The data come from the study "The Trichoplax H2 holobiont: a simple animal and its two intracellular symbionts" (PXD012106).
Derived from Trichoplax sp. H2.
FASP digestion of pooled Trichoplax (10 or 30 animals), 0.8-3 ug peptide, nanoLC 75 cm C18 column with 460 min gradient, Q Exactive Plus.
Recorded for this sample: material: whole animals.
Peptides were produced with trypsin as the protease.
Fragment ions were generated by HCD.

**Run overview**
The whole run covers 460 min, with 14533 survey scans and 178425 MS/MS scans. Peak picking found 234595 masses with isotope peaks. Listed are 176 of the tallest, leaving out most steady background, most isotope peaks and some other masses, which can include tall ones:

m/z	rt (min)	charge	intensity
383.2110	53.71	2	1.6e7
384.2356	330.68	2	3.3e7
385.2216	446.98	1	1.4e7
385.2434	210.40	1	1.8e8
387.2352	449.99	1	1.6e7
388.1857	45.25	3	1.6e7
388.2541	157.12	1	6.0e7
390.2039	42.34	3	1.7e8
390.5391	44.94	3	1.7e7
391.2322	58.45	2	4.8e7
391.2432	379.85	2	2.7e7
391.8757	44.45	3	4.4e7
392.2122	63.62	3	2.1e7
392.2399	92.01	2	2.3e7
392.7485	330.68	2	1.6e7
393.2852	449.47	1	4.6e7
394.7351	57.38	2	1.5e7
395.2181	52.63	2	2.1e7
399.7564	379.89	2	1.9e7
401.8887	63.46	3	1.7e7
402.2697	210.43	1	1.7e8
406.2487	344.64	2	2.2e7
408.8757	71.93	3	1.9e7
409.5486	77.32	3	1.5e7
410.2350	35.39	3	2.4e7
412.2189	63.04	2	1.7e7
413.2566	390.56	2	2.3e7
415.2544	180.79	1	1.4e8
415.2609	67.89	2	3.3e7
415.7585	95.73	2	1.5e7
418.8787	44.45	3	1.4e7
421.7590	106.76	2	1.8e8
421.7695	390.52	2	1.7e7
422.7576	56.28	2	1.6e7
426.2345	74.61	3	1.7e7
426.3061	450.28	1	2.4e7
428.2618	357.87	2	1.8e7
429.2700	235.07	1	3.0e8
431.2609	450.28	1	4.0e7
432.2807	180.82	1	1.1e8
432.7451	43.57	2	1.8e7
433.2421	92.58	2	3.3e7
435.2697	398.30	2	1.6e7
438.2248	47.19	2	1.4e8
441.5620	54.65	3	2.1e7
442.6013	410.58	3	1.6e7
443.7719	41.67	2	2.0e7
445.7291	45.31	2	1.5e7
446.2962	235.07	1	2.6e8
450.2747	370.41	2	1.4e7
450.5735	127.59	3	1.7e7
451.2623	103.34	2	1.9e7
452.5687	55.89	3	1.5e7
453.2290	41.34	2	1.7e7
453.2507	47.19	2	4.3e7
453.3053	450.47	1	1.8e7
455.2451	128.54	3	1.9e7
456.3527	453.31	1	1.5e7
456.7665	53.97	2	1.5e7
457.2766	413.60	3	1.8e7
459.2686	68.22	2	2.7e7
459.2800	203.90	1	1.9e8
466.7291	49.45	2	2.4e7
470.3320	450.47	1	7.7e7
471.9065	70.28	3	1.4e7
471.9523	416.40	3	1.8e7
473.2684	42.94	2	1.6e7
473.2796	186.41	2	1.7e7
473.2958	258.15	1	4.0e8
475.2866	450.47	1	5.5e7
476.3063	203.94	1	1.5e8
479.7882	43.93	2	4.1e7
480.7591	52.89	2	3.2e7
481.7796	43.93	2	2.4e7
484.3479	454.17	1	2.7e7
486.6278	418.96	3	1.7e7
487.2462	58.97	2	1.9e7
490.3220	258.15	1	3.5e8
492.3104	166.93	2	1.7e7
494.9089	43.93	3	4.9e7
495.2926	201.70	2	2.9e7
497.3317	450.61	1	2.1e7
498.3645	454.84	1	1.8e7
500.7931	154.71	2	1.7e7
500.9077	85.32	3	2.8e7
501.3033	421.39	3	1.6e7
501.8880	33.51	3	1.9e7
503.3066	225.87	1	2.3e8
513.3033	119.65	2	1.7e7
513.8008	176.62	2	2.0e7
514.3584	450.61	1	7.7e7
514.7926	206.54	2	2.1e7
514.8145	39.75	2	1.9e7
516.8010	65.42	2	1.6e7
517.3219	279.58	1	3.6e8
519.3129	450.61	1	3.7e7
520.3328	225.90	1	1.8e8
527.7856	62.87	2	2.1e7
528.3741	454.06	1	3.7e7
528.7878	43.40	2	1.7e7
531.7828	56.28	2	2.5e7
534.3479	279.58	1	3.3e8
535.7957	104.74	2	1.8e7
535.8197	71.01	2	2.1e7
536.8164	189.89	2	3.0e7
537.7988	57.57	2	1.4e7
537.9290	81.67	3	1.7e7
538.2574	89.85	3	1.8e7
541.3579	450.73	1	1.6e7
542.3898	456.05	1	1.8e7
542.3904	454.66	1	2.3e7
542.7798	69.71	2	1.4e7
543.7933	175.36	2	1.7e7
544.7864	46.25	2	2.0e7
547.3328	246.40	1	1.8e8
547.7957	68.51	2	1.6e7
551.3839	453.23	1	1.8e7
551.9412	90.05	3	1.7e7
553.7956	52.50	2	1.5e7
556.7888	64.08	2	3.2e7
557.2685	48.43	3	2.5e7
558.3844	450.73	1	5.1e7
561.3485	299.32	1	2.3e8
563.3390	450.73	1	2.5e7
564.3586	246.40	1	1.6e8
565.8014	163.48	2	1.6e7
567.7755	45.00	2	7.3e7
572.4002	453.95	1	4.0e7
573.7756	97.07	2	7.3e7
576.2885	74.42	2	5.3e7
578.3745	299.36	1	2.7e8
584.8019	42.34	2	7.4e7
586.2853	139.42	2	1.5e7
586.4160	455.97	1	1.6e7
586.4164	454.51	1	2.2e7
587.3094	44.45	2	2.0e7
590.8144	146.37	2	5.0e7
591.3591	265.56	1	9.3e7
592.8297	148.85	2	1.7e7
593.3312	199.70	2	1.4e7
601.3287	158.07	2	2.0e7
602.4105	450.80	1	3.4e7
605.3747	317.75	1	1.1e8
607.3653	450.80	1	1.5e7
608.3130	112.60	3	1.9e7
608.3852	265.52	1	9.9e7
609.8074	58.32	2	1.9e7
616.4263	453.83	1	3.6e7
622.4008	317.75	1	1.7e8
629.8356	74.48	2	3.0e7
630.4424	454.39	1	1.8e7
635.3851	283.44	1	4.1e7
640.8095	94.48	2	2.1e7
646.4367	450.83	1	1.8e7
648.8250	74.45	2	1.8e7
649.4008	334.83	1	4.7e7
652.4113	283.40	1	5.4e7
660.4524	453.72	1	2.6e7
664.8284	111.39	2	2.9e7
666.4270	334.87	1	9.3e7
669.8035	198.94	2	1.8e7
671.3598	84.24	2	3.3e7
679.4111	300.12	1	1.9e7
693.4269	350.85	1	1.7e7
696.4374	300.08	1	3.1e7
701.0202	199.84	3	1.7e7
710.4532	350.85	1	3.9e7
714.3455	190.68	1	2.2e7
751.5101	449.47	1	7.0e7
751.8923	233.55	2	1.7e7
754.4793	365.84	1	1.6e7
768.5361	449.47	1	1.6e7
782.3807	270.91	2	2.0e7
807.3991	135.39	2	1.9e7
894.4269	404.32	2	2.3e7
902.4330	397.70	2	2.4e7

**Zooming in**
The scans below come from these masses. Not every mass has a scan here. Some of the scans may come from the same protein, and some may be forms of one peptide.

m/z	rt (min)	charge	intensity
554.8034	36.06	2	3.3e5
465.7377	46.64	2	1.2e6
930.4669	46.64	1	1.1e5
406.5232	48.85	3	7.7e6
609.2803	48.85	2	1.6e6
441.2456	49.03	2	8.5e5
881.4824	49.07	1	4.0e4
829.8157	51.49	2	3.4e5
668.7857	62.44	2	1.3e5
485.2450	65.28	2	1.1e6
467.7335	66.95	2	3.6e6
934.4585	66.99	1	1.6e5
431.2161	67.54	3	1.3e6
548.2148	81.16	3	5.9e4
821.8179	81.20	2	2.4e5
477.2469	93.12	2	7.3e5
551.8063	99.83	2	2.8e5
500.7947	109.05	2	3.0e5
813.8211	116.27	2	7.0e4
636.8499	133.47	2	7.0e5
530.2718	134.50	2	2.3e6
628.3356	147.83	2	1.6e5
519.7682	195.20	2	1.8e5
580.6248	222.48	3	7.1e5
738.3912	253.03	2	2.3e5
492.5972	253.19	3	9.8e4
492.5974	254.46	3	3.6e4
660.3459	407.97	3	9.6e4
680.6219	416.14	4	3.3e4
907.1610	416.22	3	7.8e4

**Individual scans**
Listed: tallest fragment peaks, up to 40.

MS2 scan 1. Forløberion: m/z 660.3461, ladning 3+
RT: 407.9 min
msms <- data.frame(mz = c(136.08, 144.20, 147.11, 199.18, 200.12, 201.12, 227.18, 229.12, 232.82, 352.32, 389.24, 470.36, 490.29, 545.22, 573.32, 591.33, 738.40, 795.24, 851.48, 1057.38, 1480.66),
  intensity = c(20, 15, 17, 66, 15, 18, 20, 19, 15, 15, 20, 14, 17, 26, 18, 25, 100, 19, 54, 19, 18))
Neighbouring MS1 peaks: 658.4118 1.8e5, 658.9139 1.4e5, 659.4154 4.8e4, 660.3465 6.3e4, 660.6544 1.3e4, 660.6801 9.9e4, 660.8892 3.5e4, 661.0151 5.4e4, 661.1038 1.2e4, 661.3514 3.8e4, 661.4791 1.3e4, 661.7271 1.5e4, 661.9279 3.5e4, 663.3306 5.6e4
Match: SDENVIVEEILFTTLEK
Estimated probability: 90%
Alternative assignments: none
Source protein: Protein MON2 homolog (TRIADDRAFT_19890, B3RIM7, Trichoplax adhaerens)
Interpreted peaks:
147.11,y1
389.24,y3
490.29,y4
591.33,y5
738.40,y6
851.48,y7
545.22,b5
573.32,y5-H2O
199.18,internal IL-CO
201.12,internal VE-CO
227.18,internal IL
229.12,internal VE

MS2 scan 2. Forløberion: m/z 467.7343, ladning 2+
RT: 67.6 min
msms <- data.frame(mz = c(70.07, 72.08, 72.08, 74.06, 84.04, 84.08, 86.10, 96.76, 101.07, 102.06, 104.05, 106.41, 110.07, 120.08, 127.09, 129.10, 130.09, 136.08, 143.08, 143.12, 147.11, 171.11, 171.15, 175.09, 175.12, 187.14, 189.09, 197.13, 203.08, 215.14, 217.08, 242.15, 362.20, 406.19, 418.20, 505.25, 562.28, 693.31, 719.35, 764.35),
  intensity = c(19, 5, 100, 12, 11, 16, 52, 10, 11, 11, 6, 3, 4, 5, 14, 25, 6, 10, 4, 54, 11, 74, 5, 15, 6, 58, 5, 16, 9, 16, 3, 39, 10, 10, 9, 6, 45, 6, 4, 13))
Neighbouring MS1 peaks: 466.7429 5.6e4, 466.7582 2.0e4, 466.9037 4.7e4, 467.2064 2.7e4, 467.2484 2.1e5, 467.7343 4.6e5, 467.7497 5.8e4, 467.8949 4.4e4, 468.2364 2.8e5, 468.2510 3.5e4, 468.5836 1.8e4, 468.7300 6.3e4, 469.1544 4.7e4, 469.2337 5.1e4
Match: VAAMGVAC[Carbamidomethyl]R
Estimated probability: 99%
Alternative assignments: none
Source protein: ERAP1-like C-terminal domain-containing protein (TRIADDRAFT_55462, B3RUY9, Trichoplax adhaerens)
Interpreted peaks:
175.12,y1
406.19,y3
505.25,y4
562.28,y5
693.31,y6
764.35,y7
418.20,y8++
171.11,b2
242.15,b3
143.12,a2
143.08,internal AA
175.09,internal AM-CO
203.08,internal AM
72.08,immonium V
104.05,immonium M

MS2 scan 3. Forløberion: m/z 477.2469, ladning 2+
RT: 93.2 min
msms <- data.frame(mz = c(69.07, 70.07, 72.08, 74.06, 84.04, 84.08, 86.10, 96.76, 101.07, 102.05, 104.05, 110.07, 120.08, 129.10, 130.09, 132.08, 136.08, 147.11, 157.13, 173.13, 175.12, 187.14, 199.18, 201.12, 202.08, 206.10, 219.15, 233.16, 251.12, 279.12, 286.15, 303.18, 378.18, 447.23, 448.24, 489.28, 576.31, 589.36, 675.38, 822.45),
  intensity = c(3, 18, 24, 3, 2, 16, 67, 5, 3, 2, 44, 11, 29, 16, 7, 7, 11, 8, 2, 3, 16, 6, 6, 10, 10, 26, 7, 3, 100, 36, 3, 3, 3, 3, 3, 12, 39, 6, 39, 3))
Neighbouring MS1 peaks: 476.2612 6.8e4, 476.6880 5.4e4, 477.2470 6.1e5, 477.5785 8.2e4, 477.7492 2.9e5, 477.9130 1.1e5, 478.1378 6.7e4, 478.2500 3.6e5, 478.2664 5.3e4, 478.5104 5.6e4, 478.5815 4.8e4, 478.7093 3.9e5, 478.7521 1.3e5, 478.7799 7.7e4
Match: MFVSSVQR
Estimated probability: 99%
Alternative assignments: none
Source protein: ERAP1-like C-terminal domain-containing protein (TRIADDRAFT_55462, B3RUY9, Trichoplax adhaerens)
Interpreted peaks:
175.12,y1
303.18,y2
489.28,y4
576.31,y5
675.38,y6
822.45,y7
279.12,b2
378.18,b3
286.15,y2-NH3
251.12,a2
72.08,immonium V
84.04,immonium Q-NH3
101.07,immonium Q
104.05,immonium M
120.08,immonium F

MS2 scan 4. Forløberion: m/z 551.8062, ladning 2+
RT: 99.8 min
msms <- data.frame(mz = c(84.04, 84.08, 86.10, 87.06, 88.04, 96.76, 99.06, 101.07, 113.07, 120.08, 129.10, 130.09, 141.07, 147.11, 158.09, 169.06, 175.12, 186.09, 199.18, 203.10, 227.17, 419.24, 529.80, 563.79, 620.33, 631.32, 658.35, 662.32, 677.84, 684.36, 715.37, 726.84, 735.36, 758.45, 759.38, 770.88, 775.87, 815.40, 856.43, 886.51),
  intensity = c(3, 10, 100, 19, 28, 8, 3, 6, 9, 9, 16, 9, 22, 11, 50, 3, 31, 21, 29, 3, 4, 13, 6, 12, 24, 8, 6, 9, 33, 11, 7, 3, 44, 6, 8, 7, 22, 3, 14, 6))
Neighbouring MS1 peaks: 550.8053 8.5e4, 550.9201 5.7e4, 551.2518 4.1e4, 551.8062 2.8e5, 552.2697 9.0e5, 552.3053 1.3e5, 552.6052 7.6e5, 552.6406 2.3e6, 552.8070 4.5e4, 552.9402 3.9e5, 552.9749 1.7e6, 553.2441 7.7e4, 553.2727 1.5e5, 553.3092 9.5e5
Match: TTIRPDMLR
Estimated probability: 98%
Alternative assignments: none
Source protein: ERAP1-like C-terminal domain-containing protein (TRIADDRAFT_55462, B3RUY9, Trichoplax adhaerens)
Interpreted peaks:
175.12,y1
419.24,y3
631.32,y5
203.10,b2
684.36,b6
815.40,b7
158.09,y1-NH3
86.10,immonium L/I
88.04,immonium D

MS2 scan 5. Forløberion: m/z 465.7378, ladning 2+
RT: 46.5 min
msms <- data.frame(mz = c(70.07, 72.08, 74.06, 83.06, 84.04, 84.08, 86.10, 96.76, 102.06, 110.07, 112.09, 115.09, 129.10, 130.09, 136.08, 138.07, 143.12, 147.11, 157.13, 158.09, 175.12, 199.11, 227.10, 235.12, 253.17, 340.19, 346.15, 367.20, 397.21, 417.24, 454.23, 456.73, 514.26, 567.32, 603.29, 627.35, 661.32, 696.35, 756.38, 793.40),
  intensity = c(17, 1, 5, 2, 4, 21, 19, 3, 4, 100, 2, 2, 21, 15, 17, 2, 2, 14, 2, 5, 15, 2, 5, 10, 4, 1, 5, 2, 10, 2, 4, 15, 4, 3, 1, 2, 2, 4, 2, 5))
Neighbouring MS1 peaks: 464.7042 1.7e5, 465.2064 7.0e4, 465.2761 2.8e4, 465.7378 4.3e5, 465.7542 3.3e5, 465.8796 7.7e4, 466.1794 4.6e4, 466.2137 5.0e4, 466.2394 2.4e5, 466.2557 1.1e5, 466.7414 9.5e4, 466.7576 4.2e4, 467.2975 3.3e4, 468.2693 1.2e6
Match: HPELSGYK
Estimated probability: 99%
Alternative assignments: none
Source protein: ERAP1-like C-terminal domain-containing protein (TRIADDRAFT_55462, B3RUY9, Trichoplax adhaerens)
Interpreted peaks:
147.11,y1
367.20,y3
454.23,y4
567.32,y5
696.35,y6
793.40,y7
397.21,y7++
235.12,b2
129.10,y1-H2O
130.09,y1-NH3
346.15,b3-H2O
603.29,b6-H2O
456.73,precursor-H2O++
199.11,internal PE-CO
227.10,internal PE
340.19,internal PEL
70.07,immonium P
84.04,immonium E-H2O
84.08,immonium K-NH3
86.10,immonium L/I
102.06,immonium E
110.07,immonium H
136.08,immonium Y

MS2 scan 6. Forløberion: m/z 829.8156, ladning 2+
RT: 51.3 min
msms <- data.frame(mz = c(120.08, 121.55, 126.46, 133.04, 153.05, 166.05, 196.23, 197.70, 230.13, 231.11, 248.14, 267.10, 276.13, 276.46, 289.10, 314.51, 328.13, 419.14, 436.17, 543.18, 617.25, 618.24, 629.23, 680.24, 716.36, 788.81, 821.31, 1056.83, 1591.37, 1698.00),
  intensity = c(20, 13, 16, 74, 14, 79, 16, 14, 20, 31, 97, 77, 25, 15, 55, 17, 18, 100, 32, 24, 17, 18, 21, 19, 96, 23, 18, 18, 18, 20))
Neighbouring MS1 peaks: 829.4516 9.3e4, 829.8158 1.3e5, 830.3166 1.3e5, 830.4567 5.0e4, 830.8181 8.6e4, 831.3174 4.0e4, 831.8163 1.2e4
Match: QFC[Carbamidomethyl]QANTEHM[Oxidation]ETM[Oxidation]
Estimated probability: 99%
Alternative assignments: none
Source protein: ERAP1-like C-terminal domain-containing protein (TRIADDRAFT_55462, B3RUY9, Trichoplax adhaerens)
Interpreted peaks:
166.05,y1
267.10,y2
543.18,y4
680.24,y5
276.13,b2
436.17,b3
419.14,b3-NH3
617.25,b5-H2O
618.24,b5-NH3
248.14,a2
821.31,precursor-NH3++
289.10,internal C[Carbamidomethyl]Q
120.08,immonium F
133.04,immonium C(cam)

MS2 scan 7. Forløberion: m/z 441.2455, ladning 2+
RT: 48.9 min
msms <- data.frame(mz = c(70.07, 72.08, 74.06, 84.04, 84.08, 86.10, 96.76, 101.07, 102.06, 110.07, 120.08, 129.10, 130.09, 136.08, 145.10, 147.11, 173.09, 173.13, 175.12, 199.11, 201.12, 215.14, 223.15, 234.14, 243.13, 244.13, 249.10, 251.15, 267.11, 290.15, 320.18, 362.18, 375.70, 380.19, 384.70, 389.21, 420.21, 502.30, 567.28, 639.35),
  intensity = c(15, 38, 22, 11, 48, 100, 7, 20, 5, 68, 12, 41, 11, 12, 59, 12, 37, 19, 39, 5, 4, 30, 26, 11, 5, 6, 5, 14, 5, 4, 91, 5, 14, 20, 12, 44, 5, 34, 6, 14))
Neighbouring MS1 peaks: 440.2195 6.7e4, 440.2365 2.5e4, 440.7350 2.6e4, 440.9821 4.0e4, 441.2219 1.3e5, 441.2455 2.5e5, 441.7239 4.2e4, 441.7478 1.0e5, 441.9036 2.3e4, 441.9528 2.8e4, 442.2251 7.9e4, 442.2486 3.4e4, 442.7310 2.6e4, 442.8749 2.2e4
Match: LEHIVDR
Estimated probability: 99%
Alternative assignments: none
Source protein: ERAP1-like C-terminal domain-containing protein (TRIADDRAFT_55462, B3RUY9, Trichoplax adhaerens)
Interpreted peaks:
175.12,y1
290.15,y2
389.21,y3
502.30,y4
639.35,y5
320.18,y5++
384.70,y6++
243.13,b2
380.19,b3
375.70,y6-H2O++
362.18,b3-H2O
215.14,a2
223.15,internal HI-CO
249.10,internal EH-H2O
251.15,internal HI
267.11,internal EH
72.08,immonium V
84.04,immonium E-H2O
86.10,immonium L/I
102.06,immonium E
110.07,immonium H

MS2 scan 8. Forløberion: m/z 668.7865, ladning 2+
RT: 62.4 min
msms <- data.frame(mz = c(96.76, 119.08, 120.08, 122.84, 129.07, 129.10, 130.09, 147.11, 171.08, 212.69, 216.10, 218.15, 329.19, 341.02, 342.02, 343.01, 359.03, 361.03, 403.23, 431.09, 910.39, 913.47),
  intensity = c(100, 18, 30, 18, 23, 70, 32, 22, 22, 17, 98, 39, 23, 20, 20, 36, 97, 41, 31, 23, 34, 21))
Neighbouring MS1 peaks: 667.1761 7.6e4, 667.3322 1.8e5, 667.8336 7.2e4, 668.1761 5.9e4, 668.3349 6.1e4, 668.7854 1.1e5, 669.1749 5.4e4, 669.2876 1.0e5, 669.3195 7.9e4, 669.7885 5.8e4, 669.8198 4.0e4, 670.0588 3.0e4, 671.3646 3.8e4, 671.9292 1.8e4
Match: TNFNM[Oxidation]M[Oxidation]YGQAK
Estimated probability: 90%
Alternative assignments: none
Source protein: ERAP1-like C-terminal domain-containing protein (TRIADDRAFT_55462, B3RUY9, Trichoplax adhaerens)
Interpreted peaks:
147.11,y1
218.15,y2
403.23,y4
216.10,b2
129.10,y1-H2O
130.09,y1-NH3
329.19,y3-NH3
120.08,immonium F

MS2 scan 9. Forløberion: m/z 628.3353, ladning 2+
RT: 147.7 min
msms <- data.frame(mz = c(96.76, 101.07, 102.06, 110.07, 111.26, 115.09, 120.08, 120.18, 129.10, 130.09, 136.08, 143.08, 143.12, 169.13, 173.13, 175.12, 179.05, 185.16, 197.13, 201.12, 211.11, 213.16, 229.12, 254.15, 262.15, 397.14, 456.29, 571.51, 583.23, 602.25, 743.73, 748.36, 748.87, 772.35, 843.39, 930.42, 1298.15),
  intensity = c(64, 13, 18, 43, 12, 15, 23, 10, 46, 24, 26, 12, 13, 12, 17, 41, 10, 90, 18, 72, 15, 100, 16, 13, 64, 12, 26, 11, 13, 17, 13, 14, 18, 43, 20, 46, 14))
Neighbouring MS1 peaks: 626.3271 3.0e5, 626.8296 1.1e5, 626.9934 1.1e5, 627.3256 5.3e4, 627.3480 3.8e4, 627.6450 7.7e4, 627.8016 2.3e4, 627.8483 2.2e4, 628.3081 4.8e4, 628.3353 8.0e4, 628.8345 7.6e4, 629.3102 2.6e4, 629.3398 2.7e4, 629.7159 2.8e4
Match: IVLSAAVAN[Ammonia-loss]GDSR
Estimated probability: 70%
Alternative assignments: another sequence or form (confidence 30%)
Source protein: ERAP1-like C-terminal domain-containing protein (TRIADDRAFT_55462, B3RUY9, Trichoplax adhaerens), if the peptide is right
Interpreted peaks:
175.12,y1
262.15,y2
602.25,y6
772.35,y8
843.39,y9
930.42,y10
213.16,b2
185.16,a2
115.09,internal AA-CO
143.08,internal AA
173.13,internal LS-CO
201.12,internal LS

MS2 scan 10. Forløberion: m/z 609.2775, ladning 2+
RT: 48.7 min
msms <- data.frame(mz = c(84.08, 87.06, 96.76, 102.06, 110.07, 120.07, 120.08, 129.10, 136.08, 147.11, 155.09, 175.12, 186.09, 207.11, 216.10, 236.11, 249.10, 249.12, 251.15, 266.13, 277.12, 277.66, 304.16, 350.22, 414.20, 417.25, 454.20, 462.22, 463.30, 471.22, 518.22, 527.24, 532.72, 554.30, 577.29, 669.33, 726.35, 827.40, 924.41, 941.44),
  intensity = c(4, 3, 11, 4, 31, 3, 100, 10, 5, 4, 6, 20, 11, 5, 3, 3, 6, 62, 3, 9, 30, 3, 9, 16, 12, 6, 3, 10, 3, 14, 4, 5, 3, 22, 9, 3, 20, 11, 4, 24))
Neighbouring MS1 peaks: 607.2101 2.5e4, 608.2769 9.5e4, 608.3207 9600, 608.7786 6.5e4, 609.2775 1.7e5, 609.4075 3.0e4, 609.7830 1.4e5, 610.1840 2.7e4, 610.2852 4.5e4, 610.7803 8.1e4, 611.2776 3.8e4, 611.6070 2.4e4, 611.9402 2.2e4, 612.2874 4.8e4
Match: FENTGDHLER
Estimated probability: 90%
Alternative assignments: none
Source protein: ERAP1-like C-terminal domain-containing protein (TRIADDRAFT_55462, B3RUY9, Trichoplax adhaerens)
Interpreted peaks:
175.12,y1
304.16,y2
417.25,y3
554.30,y4
669.33,y5
726.35,y6
827.40,y7
414.20,y7++
941.44,y8
471.22,y8++
277.12,b2
924.41,y8-NH3
462.22,y8-H2O++
249.12,a2
216.10,internal NT
251.15,internal HL
87.06,immonium N
102.06,immonium E
110.07,immonium H
120.08,immonium F

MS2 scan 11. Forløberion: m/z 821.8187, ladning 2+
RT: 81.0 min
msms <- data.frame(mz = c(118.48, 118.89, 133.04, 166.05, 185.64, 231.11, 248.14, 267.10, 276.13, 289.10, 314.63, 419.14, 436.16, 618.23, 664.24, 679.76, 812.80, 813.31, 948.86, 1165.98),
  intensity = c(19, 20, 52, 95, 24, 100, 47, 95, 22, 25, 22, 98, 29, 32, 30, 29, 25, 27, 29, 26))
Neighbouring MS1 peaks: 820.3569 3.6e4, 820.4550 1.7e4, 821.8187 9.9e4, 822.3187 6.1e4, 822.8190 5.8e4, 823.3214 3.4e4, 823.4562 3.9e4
Compared with scan 6, the neutral mass is about 15.99 Da lighter. The peaks in common include scan 6's b2, b3, y1 and y2. Moved by the same mass: scan 6's y5 to 664.24.
Match: QFC[Carbamidomethyl]QANTEHMETM[Oxidation]
Estimated probability: 90%
Alternative assignments: none
Source protein: ERAP1-like C-terminal domain-containing protein (TRIADDRAFT_55462, B3RUY9, Trichoplax adhaerens)
Interpreted peaks:
166.05,y1
267.10,y2
664.24,y5
276.13,b2
436.16,b3
419.14,b3-NH3
618.23,b5-NH3
679.76,b11-H2O++
248.14,a2
812.80,precursor-H2O++
813.31,precursor-NH3++
289.10,internal C[Carbamidomethyl]Q
133.04,immonium C(cam)

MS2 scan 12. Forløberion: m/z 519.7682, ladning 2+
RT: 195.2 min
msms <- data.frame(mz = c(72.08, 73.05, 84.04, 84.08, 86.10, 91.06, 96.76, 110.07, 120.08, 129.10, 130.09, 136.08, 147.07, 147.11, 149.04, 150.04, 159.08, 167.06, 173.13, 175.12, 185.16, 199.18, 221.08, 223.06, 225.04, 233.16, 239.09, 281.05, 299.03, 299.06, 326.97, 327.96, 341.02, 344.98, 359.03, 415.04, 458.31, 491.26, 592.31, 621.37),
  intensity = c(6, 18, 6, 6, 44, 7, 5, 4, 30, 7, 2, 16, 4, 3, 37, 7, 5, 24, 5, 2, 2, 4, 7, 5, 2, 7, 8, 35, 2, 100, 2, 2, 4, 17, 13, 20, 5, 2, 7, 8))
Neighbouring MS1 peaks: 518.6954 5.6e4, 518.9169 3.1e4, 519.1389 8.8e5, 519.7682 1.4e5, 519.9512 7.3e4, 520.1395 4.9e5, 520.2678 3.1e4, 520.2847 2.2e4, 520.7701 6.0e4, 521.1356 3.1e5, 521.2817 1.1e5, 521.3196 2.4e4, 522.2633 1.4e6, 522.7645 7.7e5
Match: DAFITALC[Carbamidomethyl]K
Estimated probability: 90%
Alternative assignments: none
Source protein: Protein MON2 homolog (TRIADDRAFT_19890, B3RIM7, Trichoplax adhaerens)
Interpreted peaks:
147.11,y1
491.26,y4
592.31,y5
129.10,y1-H2O
130.09,y1-NH3
159.08,a2
84.08,immonium K-NH3
86.10,immonium L/I
120.08,immonium F

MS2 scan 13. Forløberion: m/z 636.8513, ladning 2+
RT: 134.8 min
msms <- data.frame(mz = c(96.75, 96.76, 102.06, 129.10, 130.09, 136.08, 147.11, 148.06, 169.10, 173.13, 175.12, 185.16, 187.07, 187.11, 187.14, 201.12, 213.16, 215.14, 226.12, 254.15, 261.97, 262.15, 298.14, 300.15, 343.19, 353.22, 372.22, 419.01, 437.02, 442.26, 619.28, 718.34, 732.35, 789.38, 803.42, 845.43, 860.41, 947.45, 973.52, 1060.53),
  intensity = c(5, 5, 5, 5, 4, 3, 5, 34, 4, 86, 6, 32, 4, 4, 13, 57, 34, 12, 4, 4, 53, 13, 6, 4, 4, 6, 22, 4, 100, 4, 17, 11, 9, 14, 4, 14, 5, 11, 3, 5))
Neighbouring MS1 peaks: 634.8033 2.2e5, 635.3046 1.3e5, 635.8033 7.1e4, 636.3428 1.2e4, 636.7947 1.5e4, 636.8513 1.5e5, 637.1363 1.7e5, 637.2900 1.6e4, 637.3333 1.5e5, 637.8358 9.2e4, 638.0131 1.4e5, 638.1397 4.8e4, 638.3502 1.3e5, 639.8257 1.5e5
Match: IVLSAAVANGDSR
Estimated probability: 99%
Alternative assignments: none
Source protein: ERAP1-like C-terminal domain-containing protein (TRIADDRAFT_55462, B3RUY9, Trichoplax adhaerens)
Interpreted peaks:
175.12,y1
262.15,y2
619.28,y6
718.34,y7
789.38,y8
860.41,y9
947.45,y10
1060.53,y11
213.16,b2
185.16,a2
343.19,internal LSAA

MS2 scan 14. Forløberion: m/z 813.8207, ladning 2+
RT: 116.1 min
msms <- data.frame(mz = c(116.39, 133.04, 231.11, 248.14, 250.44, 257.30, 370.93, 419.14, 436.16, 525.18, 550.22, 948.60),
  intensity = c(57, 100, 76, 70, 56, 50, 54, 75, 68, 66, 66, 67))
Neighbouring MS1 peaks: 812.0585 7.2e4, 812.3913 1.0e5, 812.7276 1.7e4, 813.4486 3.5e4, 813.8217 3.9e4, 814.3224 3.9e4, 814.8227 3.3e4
Match: QFC[Carbamidomethyl]QANTEHMETM
Estimated probability: 60%
Alternative assignments: another sequence or form (confidence 40%)
Source protein: ERAP1-like C-terminal domain-containing protein (TRIADDRAFT_55462, B3RUY9, Trichoplax adhaerens), if the peptide is right
Interpreted peaks:
436.16,b3
419.14,b3-NH3
550.22,b9-NH3++
248.14,a2
133.04,immonium C(cam)

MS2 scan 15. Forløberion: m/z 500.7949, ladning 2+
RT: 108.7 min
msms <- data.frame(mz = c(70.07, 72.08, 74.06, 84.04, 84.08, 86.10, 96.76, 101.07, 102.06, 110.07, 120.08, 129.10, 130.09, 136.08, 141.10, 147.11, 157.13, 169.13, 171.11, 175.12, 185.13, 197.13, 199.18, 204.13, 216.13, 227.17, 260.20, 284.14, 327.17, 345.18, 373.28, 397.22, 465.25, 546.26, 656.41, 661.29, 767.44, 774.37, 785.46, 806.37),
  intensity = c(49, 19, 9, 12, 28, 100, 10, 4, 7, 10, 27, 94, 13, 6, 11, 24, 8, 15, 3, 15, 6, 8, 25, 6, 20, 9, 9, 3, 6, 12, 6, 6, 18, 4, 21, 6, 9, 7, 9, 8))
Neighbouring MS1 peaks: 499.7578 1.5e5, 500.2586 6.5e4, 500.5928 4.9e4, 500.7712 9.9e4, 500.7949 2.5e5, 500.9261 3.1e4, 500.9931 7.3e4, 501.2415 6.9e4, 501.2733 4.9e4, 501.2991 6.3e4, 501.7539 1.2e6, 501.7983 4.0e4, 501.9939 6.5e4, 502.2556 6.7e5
Match: SKEPWLLK
Estimated probability: 99%
Alternative assignments: none
Source protein: ERAP1-like C-terminal domain-containing protein (TRIADDRAFT_55462, B3RUY9, Trichoplax adhaerens)
Interpreted peaks:
147.11,y1
260.20,y2
373.28,y3
656.41,y5
785.46,y6
216.13,b2
345.18,b3
129.10,y1-H2O
130.09,y1-NH3
767.44,y6-H2O
327.17,b3-H2O
199.18,internal LL-CO
227.17,internal LL
284.14,internal PW
397.22,internal PWL
70.07,immonium P
84.04,immonium E-H2O
84.08,immonium K-NH3
86.10,immonium L/I
102.06,immonium E

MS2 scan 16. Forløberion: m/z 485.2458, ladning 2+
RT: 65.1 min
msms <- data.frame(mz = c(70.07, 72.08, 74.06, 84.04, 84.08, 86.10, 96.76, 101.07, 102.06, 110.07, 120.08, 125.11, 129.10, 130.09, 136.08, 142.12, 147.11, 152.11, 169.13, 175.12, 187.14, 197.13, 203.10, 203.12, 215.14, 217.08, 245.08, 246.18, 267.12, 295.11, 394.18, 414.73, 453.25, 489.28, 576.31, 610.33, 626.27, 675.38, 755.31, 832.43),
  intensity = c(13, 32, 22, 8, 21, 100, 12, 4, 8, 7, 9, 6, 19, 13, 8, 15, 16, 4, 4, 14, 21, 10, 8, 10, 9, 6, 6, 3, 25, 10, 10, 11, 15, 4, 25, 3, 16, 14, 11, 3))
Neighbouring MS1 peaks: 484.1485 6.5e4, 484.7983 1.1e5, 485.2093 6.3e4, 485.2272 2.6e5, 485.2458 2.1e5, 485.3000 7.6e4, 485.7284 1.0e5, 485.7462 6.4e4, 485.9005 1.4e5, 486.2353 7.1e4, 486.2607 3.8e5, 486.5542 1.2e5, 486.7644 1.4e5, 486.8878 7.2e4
Relative to scan 3, the neutral mass is about 16.00 Da heavier. The peaks in common include scan 3's y1, y4, y5 and y6. Shifted by that mass: that scan's b2 to 295.11, b3 to 394.18.
Match: M[Oxidation]FVSSVQR
Estimated probability: 99%
Alternative assignments: none
Source protein: ERAP1-like C-terminal domain-containing protein (TRIADDRAFT_55462, B3RUY9, Trichoplax adhaerens)
Interpreted peaks:
175.12,y1
489.28,y4
576.31,y5
675.38,y6
295.11,b2
394.18,b3
267.12,a2
453.25,precursor-CH4SO++
72.08,immonium V
84.04,immonium Q-NH3
101.07,immonium Q
120.08,immonium F

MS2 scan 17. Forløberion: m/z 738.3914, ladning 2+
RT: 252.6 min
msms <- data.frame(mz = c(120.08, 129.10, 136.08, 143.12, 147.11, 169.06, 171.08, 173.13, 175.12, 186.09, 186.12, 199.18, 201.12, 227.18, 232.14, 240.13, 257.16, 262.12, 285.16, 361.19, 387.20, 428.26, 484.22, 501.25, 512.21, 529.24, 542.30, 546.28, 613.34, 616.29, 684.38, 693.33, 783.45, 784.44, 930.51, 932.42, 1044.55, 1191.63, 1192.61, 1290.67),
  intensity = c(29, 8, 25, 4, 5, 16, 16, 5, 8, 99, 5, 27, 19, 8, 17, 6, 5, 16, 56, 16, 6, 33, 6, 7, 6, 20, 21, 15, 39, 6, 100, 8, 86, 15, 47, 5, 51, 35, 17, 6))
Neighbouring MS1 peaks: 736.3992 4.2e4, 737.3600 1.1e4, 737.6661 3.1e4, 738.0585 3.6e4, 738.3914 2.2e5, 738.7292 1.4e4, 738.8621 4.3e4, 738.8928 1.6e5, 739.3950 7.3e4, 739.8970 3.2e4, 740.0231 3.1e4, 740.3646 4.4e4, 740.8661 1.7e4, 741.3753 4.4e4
Match: ANVFNFVAANPVGR
Estimated probability: 99%
Alternative assignments: none
Source protein: ERAP1-like C-terminal domain-containing protein (TRIADDRAFT_55462, B3RUY9, Trichoplax adhaerens)
Interpreted peaks:
175.12,y1
232.14,y2
428.26,y4
542.30,y5
613.34,y6
684.38,y7
783.45,y8
930.51,y9
1044.55,y10
1191.63,y11
186.09,b2
285.16,b3
693.33,b6
169.06,b2-NH3
529.24,b5-NH3
257.16,a3
262.12,internal FN
361.19,internal NVF
120.08,immonium F

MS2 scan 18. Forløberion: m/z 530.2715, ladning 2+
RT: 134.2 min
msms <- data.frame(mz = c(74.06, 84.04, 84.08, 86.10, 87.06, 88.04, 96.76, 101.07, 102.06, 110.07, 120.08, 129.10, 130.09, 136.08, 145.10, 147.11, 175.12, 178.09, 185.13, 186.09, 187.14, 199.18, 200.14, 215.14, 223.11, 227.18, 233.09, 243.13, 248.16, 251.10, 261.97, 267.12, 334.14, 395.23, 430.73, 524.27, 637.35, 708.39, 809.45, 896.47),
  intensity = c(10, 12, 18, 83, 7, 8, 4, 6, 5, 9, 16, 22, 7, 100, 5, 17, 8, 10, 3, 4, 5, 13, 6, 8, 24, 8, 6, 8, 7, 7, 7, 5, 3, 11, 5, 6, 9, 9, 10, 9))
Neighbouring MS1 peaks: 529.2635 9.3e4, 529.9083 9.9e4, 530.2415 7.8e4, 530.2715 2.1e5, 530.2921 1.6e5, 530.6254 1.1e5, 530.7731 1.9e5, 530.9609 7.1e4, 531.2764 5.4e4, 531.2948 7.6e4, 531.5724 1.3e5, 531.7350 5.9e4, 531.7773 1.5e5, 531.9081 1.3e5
Match: YSTALEFTK
Estimated probability: 99%
Alternative assignments: none
Source protein: ERAP1-like C-terminal domain-containing protein (TRIADDRAFT_55462, B3RUY9, Trichoplax adhaerens)
Interpreted peaks:
147.11,y1
248.16,y2
395.23,y3
524.27,y4
637.35,y5
708.39,y6
809.45,y7
896.47,y8
251.10,b2
129.10,y1-H2O
130.09,y1-NH3
233.09,b2-H2O
334.14,b3-H2O
223.11,a2
185.13,internal AL
215.14,internal LE-CO
243.13,internal LE
74.06,immonium T
84.04,immonium E-H2O
84.08,immonium K-NH3
86.10,immonium L/I
102.06,immonium E
120.08,immonium F
136.08,immonium Y

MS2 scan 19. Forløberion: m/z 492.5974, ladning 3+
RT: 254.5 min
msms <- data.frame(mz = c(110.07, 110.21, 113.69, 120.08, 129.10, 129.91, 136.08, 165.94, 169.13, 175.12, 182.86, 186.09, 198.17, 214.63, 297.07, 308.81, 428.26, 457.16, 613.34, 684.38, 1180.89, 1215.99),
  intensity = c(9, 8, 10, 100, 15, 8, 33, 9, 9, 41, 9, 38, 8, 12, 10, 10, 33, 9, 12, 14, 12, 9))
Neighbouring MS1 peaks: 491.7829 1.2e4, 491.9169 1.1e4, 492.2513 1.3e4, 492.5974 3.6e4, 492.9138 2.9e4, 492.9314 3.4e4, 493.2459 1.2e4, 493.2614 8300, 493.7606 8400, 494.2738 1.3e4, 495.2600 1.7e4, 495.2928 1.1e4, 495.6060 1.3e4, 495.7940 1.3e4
The same neutral mass as scan 17, at another charge, but 2 min later. Recurring here: that scan's b2, y1, y4, y6 and y7.
Match: ANVFNFVAANPVGR
Estimated probability: 90%
Alternative assignments: none
Source protein: ERAP1-like C-terminal domain-containing protein (TRIADDRAFT_55462, B3RUY9, Trichoplax adhaerens)
Interpreted peaks:
175.12,y1
428.26,y4
214.63,y4++
613.34,y6
684.38,y7
186.09,b2
120.08,immonium F

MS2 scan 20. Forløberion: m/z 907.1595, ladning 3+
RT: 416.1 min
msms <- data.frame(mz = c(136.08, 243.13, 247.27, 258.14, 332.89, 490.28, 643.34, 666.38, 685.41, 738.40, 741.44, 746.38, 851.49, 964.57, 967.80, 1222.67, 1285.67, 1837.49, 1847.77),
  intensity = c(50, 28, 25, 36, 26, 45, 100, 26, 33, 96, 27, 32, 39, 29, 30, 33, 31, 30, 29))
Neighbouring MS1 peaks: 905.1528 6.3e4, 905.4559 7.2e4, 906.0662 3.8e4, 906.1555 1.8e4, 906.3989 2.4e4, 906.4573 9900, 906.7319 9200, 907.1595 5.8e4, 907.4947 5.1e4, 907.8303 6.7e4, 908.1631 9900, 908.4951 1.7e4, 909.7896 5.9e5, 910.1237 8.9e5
Compared with scan 1, the neutral mass is about 740.44 Da heavier. Recurring here: that scan's y4, y6 and y7. Moved by the same mass: scan 1's b5 to 1285.67 (b12 here).
Match: SALEVLKSDENVIVEEILFTTLEK
Estimated probability: 90%
Alternative assignments: none
Source protein: Protein MON2 homolog (TRIADDRAFT_19890, B3RIM7, Trichoplax adhaerens)
Interpreted peaks:
490.28,y4
738.40,y6
851.49,y7
964.57,y8
1222.67,y10
741.44,b7
1285.67,b12
643.34,b12++
258.14,y2-H2O
243.13,internal LE

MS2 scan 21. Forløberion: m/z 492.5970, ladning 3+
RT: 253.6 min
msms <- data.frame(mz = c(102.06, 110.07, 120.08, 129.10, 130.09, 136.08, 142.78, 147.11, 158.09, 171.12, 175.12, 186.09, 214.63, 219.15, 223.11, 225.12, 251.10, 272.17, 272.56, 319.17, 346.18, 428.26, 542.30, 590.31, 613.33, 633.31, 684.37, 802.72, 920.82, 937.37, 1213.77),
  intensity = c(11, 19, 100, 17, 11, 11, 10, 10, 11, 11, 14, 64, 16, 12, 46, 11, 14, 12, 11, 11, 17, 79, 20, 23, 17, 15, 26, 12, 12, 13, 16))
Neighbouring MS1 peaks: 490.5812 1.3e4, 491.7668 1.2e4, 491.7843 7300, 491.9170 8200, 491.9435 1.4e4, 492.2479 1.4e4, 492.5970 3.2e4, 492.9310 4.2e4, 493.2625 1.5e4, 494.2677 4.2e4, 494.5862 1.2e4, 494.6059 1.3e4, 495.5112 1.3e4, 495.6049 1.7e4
Same neutral mass as scan 17, in a different charge state. Recurring here: scan 17's b2, y1, y4, y5, y6 and y7.
Match: ANVFNFVAANPVGR
Estimated probability: 90%
Alternative assignments: none
Source protein: ERAP1-like C-terminal domain-containing protein (TRIADDRAFT_55462, B3RUY9, Trichoplax adhaerens)
Interpreted peaks:
175.12,y1
428.26,y4
214.63,y4++
542.30,y5
613.33,y6
684.37,y7
186.09,b2
158.09,a2
120.08,immonium F

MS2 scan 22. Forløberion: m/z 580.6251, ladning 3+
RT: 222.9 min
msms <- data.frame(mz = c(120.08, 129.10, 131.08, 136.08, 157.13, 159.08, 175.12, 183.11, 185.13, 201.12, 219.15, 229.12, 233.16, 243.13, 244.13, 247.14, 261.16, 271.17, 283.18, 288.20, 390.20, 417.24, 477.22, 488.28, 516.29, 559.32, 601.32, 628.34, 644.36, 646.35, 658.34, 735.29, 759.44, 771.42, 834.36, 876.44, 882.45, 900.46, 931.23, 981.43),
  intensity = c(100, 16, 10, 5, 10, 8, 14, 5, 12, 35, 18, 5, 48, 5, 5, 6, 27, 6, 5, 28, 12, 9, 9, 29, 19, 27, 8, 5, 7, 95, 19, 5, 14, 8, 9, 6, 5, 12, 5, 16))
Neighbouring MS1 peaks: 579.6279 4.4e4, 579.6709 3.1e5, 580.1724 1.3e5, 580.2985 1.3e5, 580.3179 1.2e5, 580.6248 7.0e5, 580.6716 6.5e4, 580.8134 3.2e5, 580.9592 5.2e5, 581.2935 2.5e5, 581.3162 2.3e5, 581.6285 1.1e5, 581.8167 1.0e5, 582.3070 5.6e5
Match: unassigned

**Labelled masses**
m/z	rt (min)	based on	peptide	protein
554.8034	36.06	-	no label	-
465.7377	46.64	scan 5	HPELSGYK	ERAP1-like C-terminal domain-containing protein (B3RUY9)
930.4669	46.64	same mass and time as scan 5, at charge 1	HPELSGYK	ERAP1-like C-terminal domain-containing protein (B3RUY9)
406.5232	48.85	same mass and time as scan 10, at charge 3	FENTGDHLER	ERAP1-like C-terminal domain-containing protein (B3RUY9)
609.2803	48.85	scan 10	FENTGDHLER	ERAP1-like C-terminal domain-containing protein (B3RUY9)
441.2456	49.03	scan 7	LEHIVDR	ERAP1-like C-terminal domain-containing protein (B3RUY9)
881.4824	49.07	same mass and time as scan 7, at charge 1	LEHIVDR	ERAP1-like C-terminal domain-containing protein (B3RUY9)
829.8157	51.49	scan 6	QFC[Carbamidomethyl]QANTEHM[Oxidation]ETM[Oxidation]	ERAP1-like C-terminal domain-containing protein (B3RUY9)
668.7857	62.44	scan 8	TNFNM[Oxidation]M[Oxidation]YGQAK	ERAP1-like C-terminal domain-containing protein (B3RUY9)
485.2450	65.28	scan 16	M[Oxidation]FVSSVQR	ERAP1-like C-terminal domain-containing protein (B3RUY9)
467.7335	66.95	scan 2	VAAMGVAC[Carbamidomethyl]R	ERAP1-like C-terminal domain-containing protein (B3RUY9)
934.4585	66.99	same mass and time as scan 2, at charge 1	VAAMGVAC[Carbamidomethyl]R	ERAP1-like C-terminal domain-containing protein (B3RUY9)
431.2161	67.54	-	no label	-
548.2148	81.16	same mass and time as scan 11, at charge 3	QFC[Carbamidomethyl]QANTEHMETM[Oxidation]	ERAP1-like C-terminal domain-containing protein (B3RUY9)
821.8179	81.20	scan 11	QFC[Carbamidomethyl]QANTEHMETM[Oxidation]	ERAP1-like C-terminal domain-containing protein (B3RUY9)
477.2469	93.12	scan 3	MFVSSVQR	ERAP1-like C-terminal domain-containing protein (B3RUY9)
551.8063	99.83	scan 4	TTIRPDMLR	ERAP1-like C-terminal domain-containing protein (B3RUY9)
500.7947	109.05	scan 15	SKEPWLLK	ERAP1-like C-terminal domain-containing protein (B3RUY9)
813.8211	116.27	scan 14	QFC[Carbamidomethyl]QANTEHMETM (uncertain)	ERAP1-like C-terminal domain-containing protein (B3RUY9), if the peptide is right
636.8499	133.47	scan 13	IVLSAAVANGDSR	ERAP1-like C-terminal domain-containing protein (B3RUY9)
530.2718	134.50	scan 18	YSTALEFTK	ERAP1-like C-terminal domain-containing protein (B3RUY9)
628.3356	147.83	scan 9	IVLSAAVAN[Ammonia-loss]GDSR (uncertain)	ERAP1-like C-terminal domain-containing protein (B3RUY9), if the peptide is right
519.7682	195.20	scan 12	DAFITALC[Carbamidomethyl]K	Protein MON2 homolog (B3RIM7)
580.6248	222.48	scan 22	no label	-
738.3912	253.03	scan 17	ANVFNFVAANPVGR	ERAP1-like C-terminal domain-containing protein (B3RUY9)
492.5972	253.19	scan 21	ANVFNFVAANPVGR	ERAP1-like C-terminal domain-containing protein (B3RUY9)
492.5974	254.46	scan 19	ANVFNFVAANPVGR	ERAP1-like C-terminal domain-containing protein (B3RUY9)
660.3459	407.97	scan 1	SDENVIVEEILFTTLEK	Protein MON2 homolog (B3RIM7)
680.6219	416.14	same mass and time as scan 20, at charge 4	SALEVLKSDENVIVEEILFTTLEK	Protein MON2 homolog (B3RIM7)
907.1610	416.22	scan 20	SALEVLKSDENVIVEEILFTTLEK	Protein MON2 homolog (B3RIM7)

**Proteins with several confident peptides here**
- Scans 1, 12 and 20: 3 peptides of Protein MON2 homolog (TRIADDRAFT_19890, B3RIM7, Trichoplax adhaerens). These scans cover residues 531-539 and 771-794 of its 1603 residues.
- Scans 2, 3, 4, 5, 6, 7, 8, 10, 11, 13, 15, 16, 17, 18, 19 and 21: 12 peptides of ERAP1-like C-terminal domain-containing protein (TRIADDRAFT_55462, B3RUY9, Trichoplax adhaerens). These scans cover residues 4-12, 30-36, 63-72, 76-84, 116-128, 143-151, 156-163, 181-194, 203-213, 224-231, 248-255 and 278-290 of its 290 residues. Scans 9 and 14 may belong here too.